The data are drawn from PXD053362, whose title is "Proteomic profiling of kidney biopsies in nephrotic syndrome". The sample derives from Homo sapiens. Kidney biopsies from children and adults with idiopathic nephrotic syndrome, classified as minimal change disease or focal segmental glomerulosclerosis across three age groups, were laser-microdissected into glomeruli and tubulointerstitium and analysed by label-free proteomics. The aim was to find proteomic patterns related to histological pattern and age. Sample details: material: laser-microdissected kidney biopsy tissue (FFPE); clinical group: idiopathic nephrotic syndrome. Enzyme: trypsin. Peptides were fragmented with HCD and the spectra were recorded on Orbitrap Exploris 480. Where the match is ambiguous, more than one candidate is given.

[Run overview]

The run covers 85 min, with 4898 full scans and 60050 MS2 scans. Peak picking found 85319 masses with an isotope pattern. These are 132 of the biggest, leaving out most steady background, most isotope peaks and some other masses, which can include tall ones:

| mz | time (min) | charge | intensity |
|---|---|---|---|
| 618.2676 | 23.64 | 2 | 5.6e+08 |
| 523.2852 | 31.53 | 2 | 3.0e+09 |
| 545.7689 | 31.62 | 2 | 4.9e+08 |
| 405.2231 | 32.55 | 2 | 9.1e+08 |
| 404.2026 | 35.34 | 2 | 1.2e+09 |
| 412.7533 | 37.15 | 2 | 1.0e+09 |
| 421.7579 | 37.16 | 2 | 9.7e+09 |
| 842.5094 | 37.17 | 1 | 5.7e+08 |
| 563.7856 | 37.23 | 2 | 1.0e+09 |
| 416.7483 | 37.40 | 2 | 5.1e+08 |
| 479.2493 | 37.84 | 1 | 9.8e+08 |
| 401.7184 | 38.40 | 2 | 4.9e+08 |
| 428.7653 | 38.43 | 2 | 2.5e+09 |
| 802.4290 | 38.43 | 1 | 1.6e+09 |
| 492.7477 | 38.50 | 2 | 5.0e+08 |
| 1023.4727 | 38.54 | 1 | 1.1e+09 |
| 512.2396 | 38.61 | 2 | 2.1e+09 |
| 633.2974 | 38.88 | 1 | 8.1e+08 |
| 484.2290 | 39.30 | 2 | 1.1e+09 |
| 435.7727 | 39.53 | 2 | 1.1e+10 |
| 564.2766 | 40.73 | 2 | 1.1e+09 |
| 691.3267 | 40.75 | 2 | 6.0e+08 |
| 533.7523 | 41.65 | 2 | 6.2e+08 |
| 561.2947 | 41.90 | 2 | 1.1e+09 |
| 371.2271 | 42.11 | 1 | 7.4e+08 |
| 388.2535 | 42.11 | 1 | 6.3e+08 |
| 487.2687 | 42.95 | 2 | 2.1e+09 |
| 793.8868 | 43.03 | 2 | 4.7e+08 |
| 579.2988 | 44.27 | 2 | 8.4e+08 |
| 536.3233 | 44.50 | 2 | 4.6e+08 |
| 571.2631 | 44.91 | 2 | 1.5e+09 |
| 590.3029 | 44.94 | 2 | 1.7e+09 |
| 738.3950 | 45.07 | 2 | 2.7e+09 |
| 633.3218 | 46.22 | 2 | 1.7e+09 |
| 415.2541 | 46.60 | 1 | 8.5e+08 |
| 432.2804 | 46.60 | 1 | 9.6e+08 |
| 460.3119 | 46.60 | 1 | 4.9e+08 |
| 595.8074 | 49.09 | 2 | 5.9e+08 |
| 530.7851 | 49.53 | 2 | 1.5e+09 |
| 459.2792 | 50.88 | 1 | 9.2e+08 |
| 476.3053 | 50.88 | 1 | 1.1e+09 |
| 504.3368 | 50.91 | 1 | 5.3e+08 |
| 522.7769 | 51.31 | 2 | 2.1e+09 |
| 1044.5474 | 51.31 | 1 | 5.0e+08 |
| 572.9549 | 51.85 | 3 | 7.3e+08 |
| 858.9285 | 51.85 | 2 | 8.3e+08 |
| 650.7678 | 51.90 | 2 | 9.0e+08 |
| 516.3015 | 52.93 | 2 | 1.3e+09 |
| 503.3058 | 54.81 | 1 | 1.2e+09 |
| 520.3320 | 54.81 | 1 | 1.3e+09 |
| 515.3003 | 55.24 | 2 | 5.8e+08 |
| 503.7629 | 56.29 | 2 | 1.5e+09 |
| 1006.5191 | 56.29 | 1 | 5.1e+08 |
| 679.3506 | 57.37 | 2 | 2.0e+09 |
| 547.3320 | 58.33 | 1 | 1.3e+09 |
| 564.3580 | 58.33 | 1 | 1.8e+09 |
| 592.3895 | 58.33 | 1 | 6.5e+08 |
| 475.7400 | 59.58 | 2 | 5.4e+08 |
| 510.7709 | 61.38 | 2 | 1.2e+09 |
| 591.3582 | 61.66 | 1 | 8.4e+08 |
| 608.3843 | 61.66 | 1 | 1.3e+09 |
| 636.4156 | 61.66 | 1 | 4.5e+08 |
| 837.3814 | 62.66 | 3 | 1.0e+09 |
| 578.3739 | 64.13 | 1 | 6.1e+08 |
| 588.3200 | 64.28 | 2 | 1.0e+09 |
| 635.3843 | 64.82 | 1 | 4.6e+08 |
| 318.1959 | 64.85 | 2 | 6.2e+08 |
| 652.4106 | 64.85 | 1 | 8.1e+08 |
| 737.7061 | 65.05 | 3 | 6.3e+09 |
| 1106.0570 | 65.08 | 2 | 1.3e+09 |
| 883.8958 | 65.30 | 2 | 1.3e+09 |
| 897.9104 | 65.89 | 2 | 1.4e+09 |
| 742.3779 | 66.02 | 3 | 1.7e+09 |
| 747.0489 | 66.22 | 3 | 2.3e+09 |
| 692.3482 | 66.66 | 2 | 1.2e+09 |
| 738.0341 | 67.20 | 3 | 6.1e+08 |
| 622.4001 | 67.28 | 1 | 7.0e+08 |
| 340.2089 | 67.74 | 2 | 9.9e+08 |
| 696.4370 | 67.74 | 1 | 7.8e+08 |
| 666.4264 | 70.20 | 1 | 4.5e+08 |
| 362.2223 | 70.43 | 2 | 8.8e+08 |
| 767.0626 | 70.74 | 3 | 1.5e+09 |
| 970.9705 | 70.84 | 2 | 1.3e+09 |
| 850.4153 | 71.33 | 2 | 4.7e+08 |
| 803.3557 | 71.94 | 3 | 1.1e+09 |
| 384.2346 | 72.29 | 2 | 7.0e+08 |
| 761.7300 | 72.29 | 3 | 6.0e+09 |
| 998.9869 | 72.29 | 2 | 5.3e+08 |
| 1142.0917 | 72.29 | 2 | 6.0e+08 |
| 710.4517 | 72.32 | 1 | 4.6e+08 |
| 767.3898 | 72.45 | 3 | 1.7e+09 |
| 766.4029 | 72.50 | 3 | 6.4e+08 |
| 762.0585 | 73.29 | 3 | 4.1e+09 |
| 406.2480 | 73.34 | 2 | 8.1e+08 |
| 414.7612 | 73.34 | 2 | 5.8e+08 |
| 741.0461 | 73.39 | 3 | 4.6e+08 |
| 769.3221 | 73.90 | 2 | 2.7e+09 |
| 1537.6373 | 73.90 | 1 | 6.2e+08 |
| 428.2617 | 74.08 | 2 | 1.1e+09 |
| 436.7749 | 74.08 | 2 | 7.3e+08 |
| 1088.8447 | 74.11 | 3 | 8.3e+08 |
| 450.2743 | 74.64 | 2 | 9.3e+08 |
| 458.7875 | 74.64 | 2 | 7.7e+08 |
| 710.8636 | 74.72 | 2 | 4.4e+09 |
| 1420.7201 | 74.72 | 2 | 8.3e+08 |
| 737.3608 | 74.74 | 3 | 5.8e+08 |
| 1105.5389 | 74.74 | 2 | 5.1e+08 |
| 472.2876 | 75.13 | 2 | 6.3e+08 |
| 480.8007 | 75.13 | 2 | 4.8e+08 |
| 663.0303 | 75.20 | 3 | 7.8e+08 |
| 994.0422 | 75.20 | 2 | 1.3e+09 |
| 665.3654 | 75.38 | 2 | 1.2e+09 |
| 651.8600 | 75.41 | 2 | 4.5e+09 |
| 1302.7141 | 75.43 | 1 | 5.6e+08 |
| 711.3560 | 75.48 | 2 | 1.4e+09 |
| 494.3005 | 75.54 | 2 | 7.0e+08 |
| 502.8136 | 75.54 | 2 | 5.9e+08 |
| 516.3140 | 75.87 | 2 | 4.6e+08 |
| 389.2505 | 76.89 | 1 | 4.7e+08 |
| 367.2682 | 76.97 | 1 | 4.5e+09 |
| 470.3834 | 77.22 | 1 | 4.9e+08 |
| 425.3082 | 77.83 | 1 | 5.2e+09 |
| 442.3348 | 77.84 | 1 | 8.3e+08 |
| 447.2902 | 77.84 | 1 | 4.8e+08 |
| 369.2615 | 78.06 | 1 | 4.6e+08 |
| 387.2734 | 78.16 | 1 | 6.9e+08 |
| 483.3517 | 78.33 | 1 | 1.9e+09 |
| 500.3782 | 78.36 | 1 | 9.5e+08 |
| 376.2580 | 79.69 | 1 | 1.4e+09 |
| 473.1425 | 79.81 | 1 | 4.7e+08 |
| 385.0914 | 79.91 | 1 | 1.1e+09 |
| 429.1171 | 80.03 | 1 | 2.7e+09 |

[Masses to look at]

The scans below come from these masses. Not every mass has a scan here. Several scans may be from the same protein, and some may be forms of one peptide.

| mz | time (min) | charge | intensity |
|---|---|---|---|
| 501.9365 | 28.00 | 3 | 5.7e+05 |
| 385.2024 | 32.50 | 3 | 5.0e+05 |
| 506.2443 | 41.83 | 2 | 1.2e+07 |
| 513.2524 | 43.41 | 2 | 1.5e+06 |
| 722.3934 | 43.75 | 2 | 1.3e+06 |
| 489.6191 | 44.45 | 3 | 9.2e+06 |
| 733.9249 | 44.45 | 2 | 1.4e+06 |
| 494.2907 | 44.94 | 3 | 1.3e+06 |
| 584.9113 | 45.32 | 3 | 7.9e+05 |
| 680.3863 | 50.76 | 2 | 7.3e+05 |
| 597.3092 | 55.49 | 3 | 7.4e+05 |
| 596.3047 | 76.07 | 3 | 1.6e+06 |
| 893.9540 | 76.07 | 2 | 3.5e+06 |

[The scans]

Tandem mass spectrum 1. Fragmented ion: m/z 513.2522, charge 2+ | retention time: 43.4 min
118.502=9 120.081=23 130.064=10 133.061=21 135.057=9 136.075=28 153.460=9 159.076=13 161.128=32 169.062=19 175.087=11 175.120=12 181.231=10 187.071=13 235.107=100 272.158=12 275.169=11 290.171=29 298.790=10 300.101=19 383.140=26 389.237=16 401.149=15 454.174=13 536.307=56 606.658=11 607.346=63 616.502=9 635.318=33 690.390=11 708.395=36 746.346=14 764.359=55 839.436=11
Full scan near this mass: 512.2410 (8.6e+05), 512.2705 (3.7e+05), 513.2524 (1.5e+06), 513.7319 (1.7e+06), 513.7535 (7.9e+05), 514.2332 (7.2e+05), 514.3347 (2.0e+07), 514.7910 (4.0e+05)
Sequences that fit:
#1 EGMTAFVEK[+14.0157]: 0.80
#2 EGMTAFVE[+14.0157]K: 0.10
Fragment assignments, assuming the first: 120.08 -> imm(F), 159.08 -> a2, 161.13 -> y1, 169.06 -> b2-H2O, 187.07 -> b2, 272.16 -> y2-H2O, 290.17 -> y2, 300.10 -> b3-H2O, 389.24 -> y3, 401.15 -> b4-H2O, 536.31 -> y4, 607.35 -> y5, 690.39 -> y6-H2O, 708.40 -> y6, 839.44 -> y7

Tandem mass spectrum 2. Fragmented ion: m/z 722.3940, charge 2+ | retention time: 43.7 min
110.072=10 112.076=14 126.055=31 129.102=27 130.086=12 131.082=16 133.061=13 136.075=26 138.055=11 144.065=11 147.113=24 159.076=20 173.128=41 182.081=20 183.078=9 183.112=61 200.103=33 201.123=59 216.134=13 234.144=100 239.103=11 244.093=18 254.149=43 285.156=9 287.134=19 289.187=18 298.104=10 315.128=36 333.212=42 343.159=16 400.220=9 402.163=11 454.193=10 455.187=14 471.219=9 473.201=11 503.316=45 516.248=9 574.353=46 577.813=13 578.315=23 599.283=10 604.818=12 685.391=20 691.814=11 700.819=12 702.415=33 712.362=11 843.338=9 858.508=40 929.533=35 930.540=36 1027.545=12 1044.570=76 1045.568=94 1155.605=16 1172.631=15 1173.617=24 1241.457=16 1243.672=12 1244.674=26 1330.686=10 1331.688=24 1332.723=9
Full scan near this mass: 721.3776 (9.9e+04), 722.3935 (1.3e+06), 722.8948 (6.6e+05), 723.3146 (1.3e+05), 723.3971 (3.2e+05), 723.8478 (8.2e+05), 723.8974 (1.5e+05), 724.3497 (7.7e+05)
Sequences that fit:
#1 ISAQDAK[+27.9949]QAGLVSK: 0.90
Fragment assignments: 129.10 -> y1-H2O, 130.09 -> y1-NH3, 131.08 -> internal SA-CO, 147.11 -> y1, 159.08 -> internal SA, 173.13 -> a2, 183.11 -> b2-H2O, 200.10 -> internal AQ, 201.12 -> b2, 216.13 -> y2-H2O, 234.14 -> y2, 244.09 -> internal QD, 254.15 -> b3-H2O, 285.16 -> internal K[+27.9949]Q, 287.13 -> internal SAQ, 315.13 -> internal AQD, 333.21 -> y3, 343.16 -> internal DAK[+27.9949], 400.22 -> b4, 402.16 -> internal SAQD, 471.22 -> internal QDAK[+27.9949], 503.32 -> y5, 574.35 -> y6, 577.81 -> y11-H2O(2+), 578.32 -> y11-NH3(2+), 685.39 -> y7-NH3, 702.42 -> y7, 858.51 -> y8, 929.53 -> y9, 930.54 -> y9+i, 1027.55 -> y10-NH3, 1044.57 -> y10, 1045.57 -> y10+i, 1155.61 -> y11-NH3, 1172.63 -> y11, 1243.67 -> y12, 1330.69 -> y13

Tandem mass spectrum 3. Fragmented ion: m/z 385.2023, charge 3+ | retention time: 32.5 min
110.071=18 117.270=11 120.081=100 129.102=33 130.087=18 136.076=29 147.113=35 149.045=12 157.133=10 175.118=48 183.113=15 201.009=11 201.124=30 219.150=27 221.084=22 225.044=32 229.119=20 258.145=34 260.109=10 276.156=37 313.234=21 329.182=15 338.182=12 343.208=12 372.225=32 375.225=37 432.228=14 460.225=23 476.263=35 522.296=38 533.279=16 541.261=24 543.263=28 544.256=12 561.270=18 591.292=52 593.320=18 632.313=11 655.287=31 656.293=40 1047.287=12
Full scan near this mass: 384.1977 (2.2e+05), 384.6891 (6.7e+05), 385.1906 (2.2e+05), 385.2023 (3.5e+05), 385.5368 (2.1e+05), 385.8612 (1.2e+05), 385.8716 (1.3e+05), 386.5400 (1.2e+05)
Sequences that fit:
#1 KE[+14.0157]GMTAFVEK: 0.50
#2 K[+14.0157]EGMTAFVEK: 0.35
Fragment assignments, assuming the first: 120.08 -> imm(F), 129.10 -> y1-H2O, 130.09 -> y1-NH3, 147.11 -> y1, 258.15 -> y2-H2O, 276.16 -> y2, 329.18 -> b3, 375.23 -> y3, 432.23 -> a4, 460.23 -> b4, 522.30 -> y4, 533.28 -> a5, 543.26 -> b5-H2O, 561.27 -> b5, 632.31 -> b6

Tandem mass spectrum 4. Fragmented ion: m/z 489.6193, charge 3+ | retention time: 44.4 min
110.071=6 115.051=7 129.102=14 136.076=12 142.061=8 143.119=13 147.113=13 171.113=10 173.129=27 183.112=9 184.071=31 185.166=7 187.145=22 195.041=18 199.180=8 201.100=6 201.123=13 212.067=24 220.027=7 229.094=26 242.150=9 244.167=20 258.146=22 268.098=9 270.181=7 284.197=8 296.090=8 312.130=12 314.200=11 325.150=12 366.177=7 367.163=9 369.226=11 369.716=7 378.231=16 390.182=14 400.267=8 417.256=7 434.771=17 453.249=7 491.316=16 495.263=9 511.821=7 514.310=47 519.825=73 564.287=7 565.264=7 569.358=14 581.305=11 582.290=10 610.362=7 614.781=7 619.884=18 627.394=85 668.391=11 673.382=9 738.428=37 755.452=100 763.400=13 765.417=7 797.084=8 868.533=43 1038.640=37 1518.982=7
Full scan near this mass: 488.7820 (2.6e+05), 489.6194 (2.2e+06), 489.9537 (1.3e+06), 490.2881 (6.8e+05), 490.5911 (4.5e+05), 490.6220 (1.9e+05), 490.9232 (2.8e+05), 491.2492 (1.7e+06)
Sequences that fit:
#1 NNTVGLIQLNRPK: 0.99
Fragment assignments: 129.10 -> y1-H2O, 143.12 -> internal GL-CO, 147.11 -> y1, 171.11 -> internal GL, 173.13 -> internal TV-CO, 183.11 -> internal TV-H2O, 201.10 -> a2, 201.12 -> internal TV, 212.07 -> b2-NH3, 229.09 -> b2, 242.15 -> internal IQ, 244.17 -> y2, 258.15 -> internal TVG, 270.18 -> internal VGL, 284.20 -> internal GLI, 312.13 -> b3-H2O, 314.20 -> y5(2+), 369.72 -> y6-NH3(2+), 378.23 -> y6(2+), 400.27 -> y3, 434.77 -> y7(2+), 491.32 -> y8(2+), 514.31 -> y4, 519.83 -> y9(2+), 569.36 -> y10(2+), 581.31 -> b6-H2O, 582.29 -> b6-NH3, 610.36 -> y5-NH3, 619.88 -> y11(2+), 627.39 -> y5, 668.39 -> y12-NH3(2+), 738.43 -> y6-NH3, 755.45 -> y6, 868.53 -> y7, 1038.64 -> y9

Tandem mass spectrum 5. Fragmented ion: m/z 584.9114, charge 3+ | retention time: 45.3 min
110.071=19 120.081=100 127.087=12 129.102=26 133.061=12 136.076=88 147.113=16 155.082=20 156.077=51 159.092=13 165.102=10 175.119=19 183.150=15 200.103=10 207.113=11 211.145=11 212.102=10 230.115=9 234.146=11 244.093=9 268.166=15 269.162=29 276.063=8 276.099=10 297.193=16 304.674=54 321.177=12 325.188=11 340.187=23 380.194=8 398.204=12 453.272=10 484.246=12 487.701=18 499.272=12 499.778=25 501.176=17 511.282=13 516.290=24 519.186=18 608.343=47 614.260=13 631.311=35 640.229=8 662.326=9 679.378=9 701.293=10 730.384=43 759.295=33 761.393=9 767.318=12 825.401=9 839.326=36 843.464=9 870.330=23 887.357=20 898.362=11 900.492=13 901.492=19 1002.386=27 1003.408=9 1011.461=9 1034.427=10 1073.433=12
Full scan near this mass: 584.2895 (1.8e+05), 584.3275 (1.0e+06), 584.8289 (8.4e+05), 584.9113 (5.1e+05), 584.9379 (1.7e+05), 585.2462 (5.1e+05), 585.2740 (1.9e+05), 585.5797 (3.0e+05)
Sequences that fit:
#1 EM[+15.9949]QNLSFQDC[+57.0215]YSSK: 0.99
Fragment assignments: 120.08 -> imm(F), 129.10 -> y1-H2O, 136.08 -> imm(Y), 147.11 -> y1, 234.15 -> y2, 321.18 -> y3, 484.25 -> y4, 501.18 -> b4-H2O, 519.19 -> b4, 614.26 -> b5-H2O, 701.29 -> b6-H2O, 759.30 -> y6, 870.33 -> y7-NH3, 887.36 -> y7, 1034.43 -> y8

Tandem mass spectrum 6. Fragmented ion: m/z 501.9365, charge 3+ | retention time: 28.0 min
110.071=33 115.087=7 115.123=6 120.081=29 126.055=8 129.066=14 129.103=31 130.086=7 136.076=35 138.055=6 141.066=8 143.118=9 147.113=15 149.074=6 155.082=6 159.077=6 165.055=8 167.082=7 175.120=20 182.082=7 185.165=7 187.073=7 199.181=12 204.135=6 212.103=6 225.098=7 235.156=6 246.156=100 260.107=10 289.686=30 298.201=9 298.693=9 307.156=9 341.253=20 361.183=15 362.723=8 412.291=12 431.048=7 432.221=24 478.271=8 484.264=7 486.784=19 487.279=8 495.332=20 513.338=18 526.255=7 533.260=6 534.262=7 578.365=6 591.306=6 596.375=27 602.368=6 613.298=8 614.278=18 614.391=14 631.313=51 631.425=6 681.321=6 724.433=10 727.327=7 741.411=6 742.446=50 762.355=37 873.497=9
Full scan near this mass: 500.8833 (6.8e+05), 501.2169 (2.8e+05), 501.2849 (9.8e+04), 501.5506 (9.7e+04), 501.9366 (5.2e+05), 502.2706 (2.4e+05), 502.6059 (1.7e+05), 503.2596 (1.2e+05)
Sequences that fit:
#1 K[+14.0157]VVATTQMQAADAR: 0.80
Fragment assignments: 115.12 -> a1, 159.08 -> internal AD-CO, 175.12 -> y1, 187.07 -> internal AD, 246.16 -> y2, 260.11 -> internal QM, 298.69 -> b6-H2O(2+), 307.16 -> y6-H2O(2+), 341.25 -> b3, 361.18 -> y3, 362.72 -> b7-H2O(2+), 412.29 -> b4, 432.22 -> y4, 495.33 -> b5-H2O, 513.34 -> b5, 596.38 -> b6-H2O, 613.30 -> y6-H2O, 614.39 -> b6, 631.31 -> y6, 724.43 -> b7-H2O, 742.45 -> b7, 762.36 -> y7, 873.50 -> b8

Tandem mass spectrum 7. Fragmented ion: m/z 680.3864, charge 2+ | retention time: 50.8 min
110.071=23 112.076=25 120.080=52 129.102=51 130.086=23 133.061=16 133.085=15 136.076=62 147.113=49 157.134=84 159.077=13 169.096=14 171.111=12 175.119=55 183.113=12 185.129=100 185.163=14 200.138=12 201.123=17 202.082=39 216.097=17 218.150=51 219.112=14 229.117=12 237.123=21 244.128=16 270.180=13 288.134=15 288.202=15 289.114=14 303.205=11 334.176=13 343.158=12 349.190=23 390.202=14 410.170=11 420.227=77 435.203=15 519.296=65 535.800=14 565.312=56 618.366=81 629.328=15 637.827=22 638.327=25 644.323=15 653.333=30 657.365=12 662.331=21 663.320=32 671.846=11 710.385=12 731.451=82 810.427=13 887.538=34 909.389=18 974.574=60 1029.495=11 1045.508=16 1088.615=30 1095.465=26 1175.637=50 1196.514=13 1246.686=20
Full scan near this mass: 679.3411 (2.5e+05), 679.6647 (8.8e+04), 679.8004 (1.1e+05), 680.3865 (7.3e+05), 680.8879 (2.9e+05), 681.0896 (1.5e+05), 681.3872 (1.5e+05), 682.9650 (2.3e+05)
Sequences that fit:
#1 IASNSK[+27.9949]IVVAMAK: 0.90
Fragment assignments: 129.10 -> y1-H2O, 130.09 -> y1-NH3, 147.11 -> y1, 157.13 -> a2, 159.08 -> internal AS, 185.13 -> b2, 200.14 -> y2-H2O, 201.12 -> y2-NH3, 202.08 -> internal SN, 218.15 -> y2, 244.13 -> internal SK[+27.9949], 270.18 -> internal K[+27.9949]I, 289.11 -> internal SNS, 349.19 -> y3, 420.23 -> y4, 519.30 -> y5, 535.80 -> y10-H2O(2+), 618.37 -> y6, 629.33 -> b6, 731.45 -> y7, 887.54 -> y8, 974.57 -> y9, 1088.62 -> y10, 1175.64 -> y11, 1246.69 -> y12

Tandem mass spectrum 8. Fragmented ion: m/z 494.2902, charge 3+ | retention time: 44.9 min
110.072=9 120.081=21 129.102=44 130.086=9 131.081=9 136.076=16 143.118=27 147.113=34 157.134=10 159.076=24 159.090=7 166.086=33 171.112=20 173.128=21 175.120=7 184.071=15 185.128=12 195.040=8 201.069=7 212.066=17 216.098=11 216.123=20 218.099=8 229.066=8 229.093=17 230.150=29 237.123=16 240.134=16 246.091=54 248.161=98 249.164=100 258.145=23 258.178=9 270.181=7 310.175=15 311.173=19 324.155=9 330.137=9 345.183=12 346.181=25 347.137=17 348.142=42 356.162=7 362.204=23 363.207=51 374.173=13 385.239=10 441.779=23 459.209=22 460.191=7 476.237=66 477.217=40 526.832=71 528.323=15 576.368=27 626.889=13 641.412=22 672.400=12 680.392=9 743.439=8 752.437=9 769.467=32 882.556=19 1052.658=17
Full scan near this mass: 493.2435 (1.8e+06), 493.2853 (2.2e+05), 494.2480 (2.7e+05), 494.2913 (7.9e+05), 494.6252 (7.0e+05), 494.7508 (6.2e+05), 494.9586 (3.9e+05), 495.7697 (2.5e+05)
Compared with scan 4, this peptide measures about 14.01 Da heavier. The peaks in common include scan 4's b2 and y1. Moved by the same mass, divided by the ion's charge: that scan's y4 to 528.32, y5 to 641.41, y6 to 769.47, y6(2+) to 385.24, y7 to 882.56.
Sequences that fit:
#1 NNTVGLIQLNR[+14.0157]PK: 0.75
Fragment assignments: 129.10 -> y1-H2O, 130.09 -> y1-NH3, 147.11 -> y1, 212.07 -> b2-NH3, 229.09 -> b2, 240.13 -> internal TVG-H2O, 258.15 -> internal TVG, 270.18 -> internal VGL, 330.14 -> b3, 385.24 -> y6(2+), 441.78 -> y7(2+), 526.83 -> y9(2+), 528.32 -> y4, 576.37 -> y10(2+), 626.89 -> y11(2+), 641.41 -> y5, 752.44 -> y6-NH3, 769.47 -> y6, 882.56 -> y7, 1052.66 -> y9

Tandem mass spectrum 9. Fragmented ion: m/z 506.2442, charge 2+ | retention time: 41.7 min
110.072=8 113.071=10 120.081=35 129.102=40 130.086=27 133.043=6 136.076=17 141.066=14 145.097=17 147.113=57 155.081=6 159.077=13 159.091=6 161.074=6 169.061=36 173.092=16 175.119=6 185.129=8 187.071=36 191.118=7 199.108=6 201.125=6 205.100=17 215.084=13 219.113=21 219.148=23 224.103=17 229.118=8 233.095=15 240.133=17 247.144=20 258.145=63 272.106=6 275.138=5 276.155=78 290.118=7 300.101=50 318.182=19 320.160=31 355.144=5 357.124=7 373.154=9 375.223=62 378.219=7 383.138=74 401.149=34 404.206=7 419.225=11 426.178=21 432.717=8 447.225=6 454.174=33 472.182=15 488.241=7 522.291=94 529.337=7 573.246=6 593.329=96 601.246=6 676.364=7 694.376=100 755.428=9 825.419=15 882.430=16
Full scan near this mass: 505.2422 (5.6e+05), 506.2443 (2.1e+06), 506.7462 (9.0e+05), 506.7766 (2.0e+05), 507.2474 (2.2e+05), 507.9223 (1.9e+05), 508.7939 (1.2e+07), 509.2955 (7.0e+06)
Sequences that fit:
#1 EGMTAFVEK: 0.99
Fragment assignments: 120.08 -> imm(F), 129.10 -> y1-H2O, 130.09 -> y1-NH3, 145.10 -> internal TA-CO, 147.11 -> y1, 155.08 -> internal TA-H2O, 159.08 -> a2, 169.06 -> b2-H2O, 173.09 -> internal TA, 187.07 -> b2, 191.12 -> internal AF-CO, 201.13 -> internal VE-CO, 205.10 -> internal MT-CO, 215.08 -> internal MT-H2O, 219.11 -> internal AF, 219.15 -> internal FV-CO, 229.12 -> internal VE, 233.10 -> internal MT, 247.14 -> internal FV, 258.15 -> y2-H2O, 276.16 -> y2, 290.12 -> a3, 300.10 -> b3-H2O, 318.18 -> internal AFV, 320.16 -> internal TAF, 375.22 -> y3, 401.15 -> b4-H2O, 404.21 -> y7-H2O(2+), 419.23 -> internal TAFV, 432.72 -> y8-H2O(2+), 447.23 -> internal AFVE, 472.18 -> b5-H2O, 522.29 -> y4, 593.33 -> y5, 676.36 -> y6-H2O, 694.38 -> y6, 825.42 -> y7, 882.43 -> y8

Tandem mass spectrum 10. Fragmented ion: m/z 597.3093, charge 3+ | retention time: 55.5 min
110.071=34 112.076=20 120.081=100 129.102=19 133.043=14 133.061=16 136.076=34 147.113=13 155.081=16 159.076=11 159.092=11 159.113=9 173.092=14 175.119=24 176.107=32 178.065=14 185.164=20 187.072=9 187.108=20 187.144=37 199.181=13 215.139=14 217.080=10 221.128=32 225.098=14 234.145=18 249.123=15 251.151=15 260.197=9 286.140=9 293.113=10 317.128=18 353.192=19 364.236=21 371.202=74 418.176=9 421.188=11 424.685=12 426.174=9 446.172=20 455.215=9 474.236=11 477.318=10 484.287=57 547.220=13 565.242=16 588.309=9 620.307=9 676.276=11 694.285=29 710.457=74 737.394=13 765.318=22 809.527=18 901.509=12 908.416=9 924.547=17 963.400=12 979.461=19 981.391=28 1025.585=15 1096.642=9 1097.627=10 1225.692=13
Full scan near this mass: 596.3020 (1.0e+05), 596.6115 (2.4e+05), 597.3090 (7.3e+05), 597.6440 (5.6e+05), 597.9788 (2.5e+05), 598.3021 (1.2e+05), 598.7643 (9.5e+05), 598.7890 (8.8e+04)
Sequences that fit:
#1 [+27.9949]-FTC[+57.0215]KEATDVIIIHSK: 0.80
#2 FTC[+57.0215]K[+27.9949]EATDVIIIHSK: 0.05
Fragment assignments, assuming the first: 110.07 -> imm(H), 120.08 -> imm(F), 129.10 -> y1-H2O, 133.04 -> imm(C(cam)), 147.11 -> y1, 155.08 -> internal AT-H2O, 173.09 -> internal AT, 217.08 -> internal TD, 225.10 -> internal HS, 234.15 -> y2, 249.12 -> a2, 251.15 -> internal IH, 353.19 -> y3-H2O, 364.24 -> internal IIH, 371.20 -> y3, 418.18 -> internal C[+57.0215]KE, 424.69 -> b7-H2O(2+), 477.32 -> internal IIIH, 484.29 -> y4, 565.24 -> b4, 676.28 -> b5-H2O, 694.29 -> b5, 710.46 -> y6, 765.32 -> b6, 809.53 -> y7, 924.55 -> y8, 963.40 -> b8-H2O, 981.39 -> b8, 1025.59 -> y9, 1096.64 -> y10, 1225.69 -> y11

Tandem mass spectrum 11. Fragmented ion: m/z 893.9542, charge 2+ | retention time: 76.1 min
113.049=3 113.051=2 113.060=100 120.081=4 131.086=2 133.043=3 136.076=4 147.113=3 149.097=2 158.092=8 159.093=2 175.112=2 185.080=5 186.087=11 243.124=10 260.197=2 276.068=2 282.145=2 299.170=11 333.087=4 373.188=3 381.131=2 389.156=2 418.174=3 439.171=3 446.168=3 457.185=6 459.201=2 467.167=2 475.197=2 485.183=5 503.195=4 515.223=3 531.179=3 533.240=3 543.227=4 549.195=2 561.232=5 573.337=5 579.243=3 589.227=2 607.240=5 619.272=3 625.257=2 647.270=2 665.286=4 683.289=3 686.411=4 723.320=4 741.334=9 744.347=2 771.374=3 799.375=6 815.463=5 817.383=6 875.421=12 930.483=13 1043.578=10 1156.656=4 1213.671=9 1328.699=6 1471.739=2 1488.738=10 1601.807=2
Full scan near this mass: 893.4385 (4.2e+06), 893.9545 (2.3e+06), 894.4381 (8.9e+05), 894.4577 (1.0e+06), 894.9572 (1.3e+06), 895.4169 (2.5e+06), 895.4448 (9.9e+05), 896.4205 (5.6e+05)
Sequences that fit:
#1 NALC[+57.0215]DGLIDELNQALK: 0.99
Fragment assignments: 133.04 -> imm(C(cam)), 147.11 -> y1, 158.09 -> a2, 186.09 -> b2, 260.20 -> y2, 282.15 -> b3-NH3, 299.17 -> b3, 333.09 -> internal C[+57.0215]DG, 446.17 -> internal LC[+57.0215]DG, 459.20 -> b4, 573.34 -> y5, 686.41 -> y6, 744.35 -> b7, 815.46 -> y7, 930.48 -> y8, 1043.58 -> y9, 1156.66 -> y10, 1213.67 -> y11, 1328.70 -> y12, 1488.74 -> y13, 1601.81 -> y14

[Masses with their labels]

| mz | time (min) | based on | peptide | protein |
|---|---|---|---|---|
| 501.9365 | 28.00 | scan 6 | K[+14.0157]VVATTQMQAADAR (uncertain) | ANPEP, if the peptide is right |
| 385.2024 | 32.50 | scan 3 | KE[+14.0157]GMTAFVEK (site uncertain) | ECHS1 |
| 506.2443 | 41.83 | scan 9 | EGMTAFVEK | ECHS1 |
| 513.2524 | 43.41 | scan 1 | EGMTAFVEK[+14.0157] (site uncertain) | ECHS1 |
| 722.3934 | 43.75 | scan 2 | ISAQDAK[+27.9949]QAGLVSK | ECHS1 |
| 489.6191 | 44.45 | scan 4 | NNTVGLIQLNRPK | ECHS1 |
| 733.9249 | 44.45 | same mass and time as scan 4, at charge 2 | NNTVGLIQLNRPK | ECHS1 |
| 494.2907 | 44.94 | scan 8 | NNTVGLIQLNR[+14.0157]PK (uncertain) | ECHS1, if the peptide is right |
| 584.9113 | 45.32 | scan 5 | EM[+15.9949]QNLSFQDC[+57.0215]YSSK | ECHS1 |
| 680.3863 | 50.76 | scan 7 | IASNSK[+27.9949]IVVAMAK | ECHS1 |
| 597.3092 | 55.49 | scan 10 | [+27.9949]-FTC[+57.0215]KEATDVIIIHSK (site uncertain) | ANPEP |
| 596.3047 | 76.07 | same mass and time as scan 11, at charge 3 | NALC[+57.0215]DGLIDELNQALK | ECHS1 |
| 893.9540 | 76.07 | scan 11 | NALC[+57.0215]DGLIDELNQALK | ECHS1 |

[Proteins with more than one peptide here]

- Scans 1, 2, 3, 4, 5, 7, 9 and 11: 7 peptides of Enoyl-CoA hydratase, mitochondrial (ECHS1, P30084). These scans cover residues 44-56, 59-74, 102-115, 198-211, 229-241 and 273-282 of its 290 residues. Scan 8 may belong here too.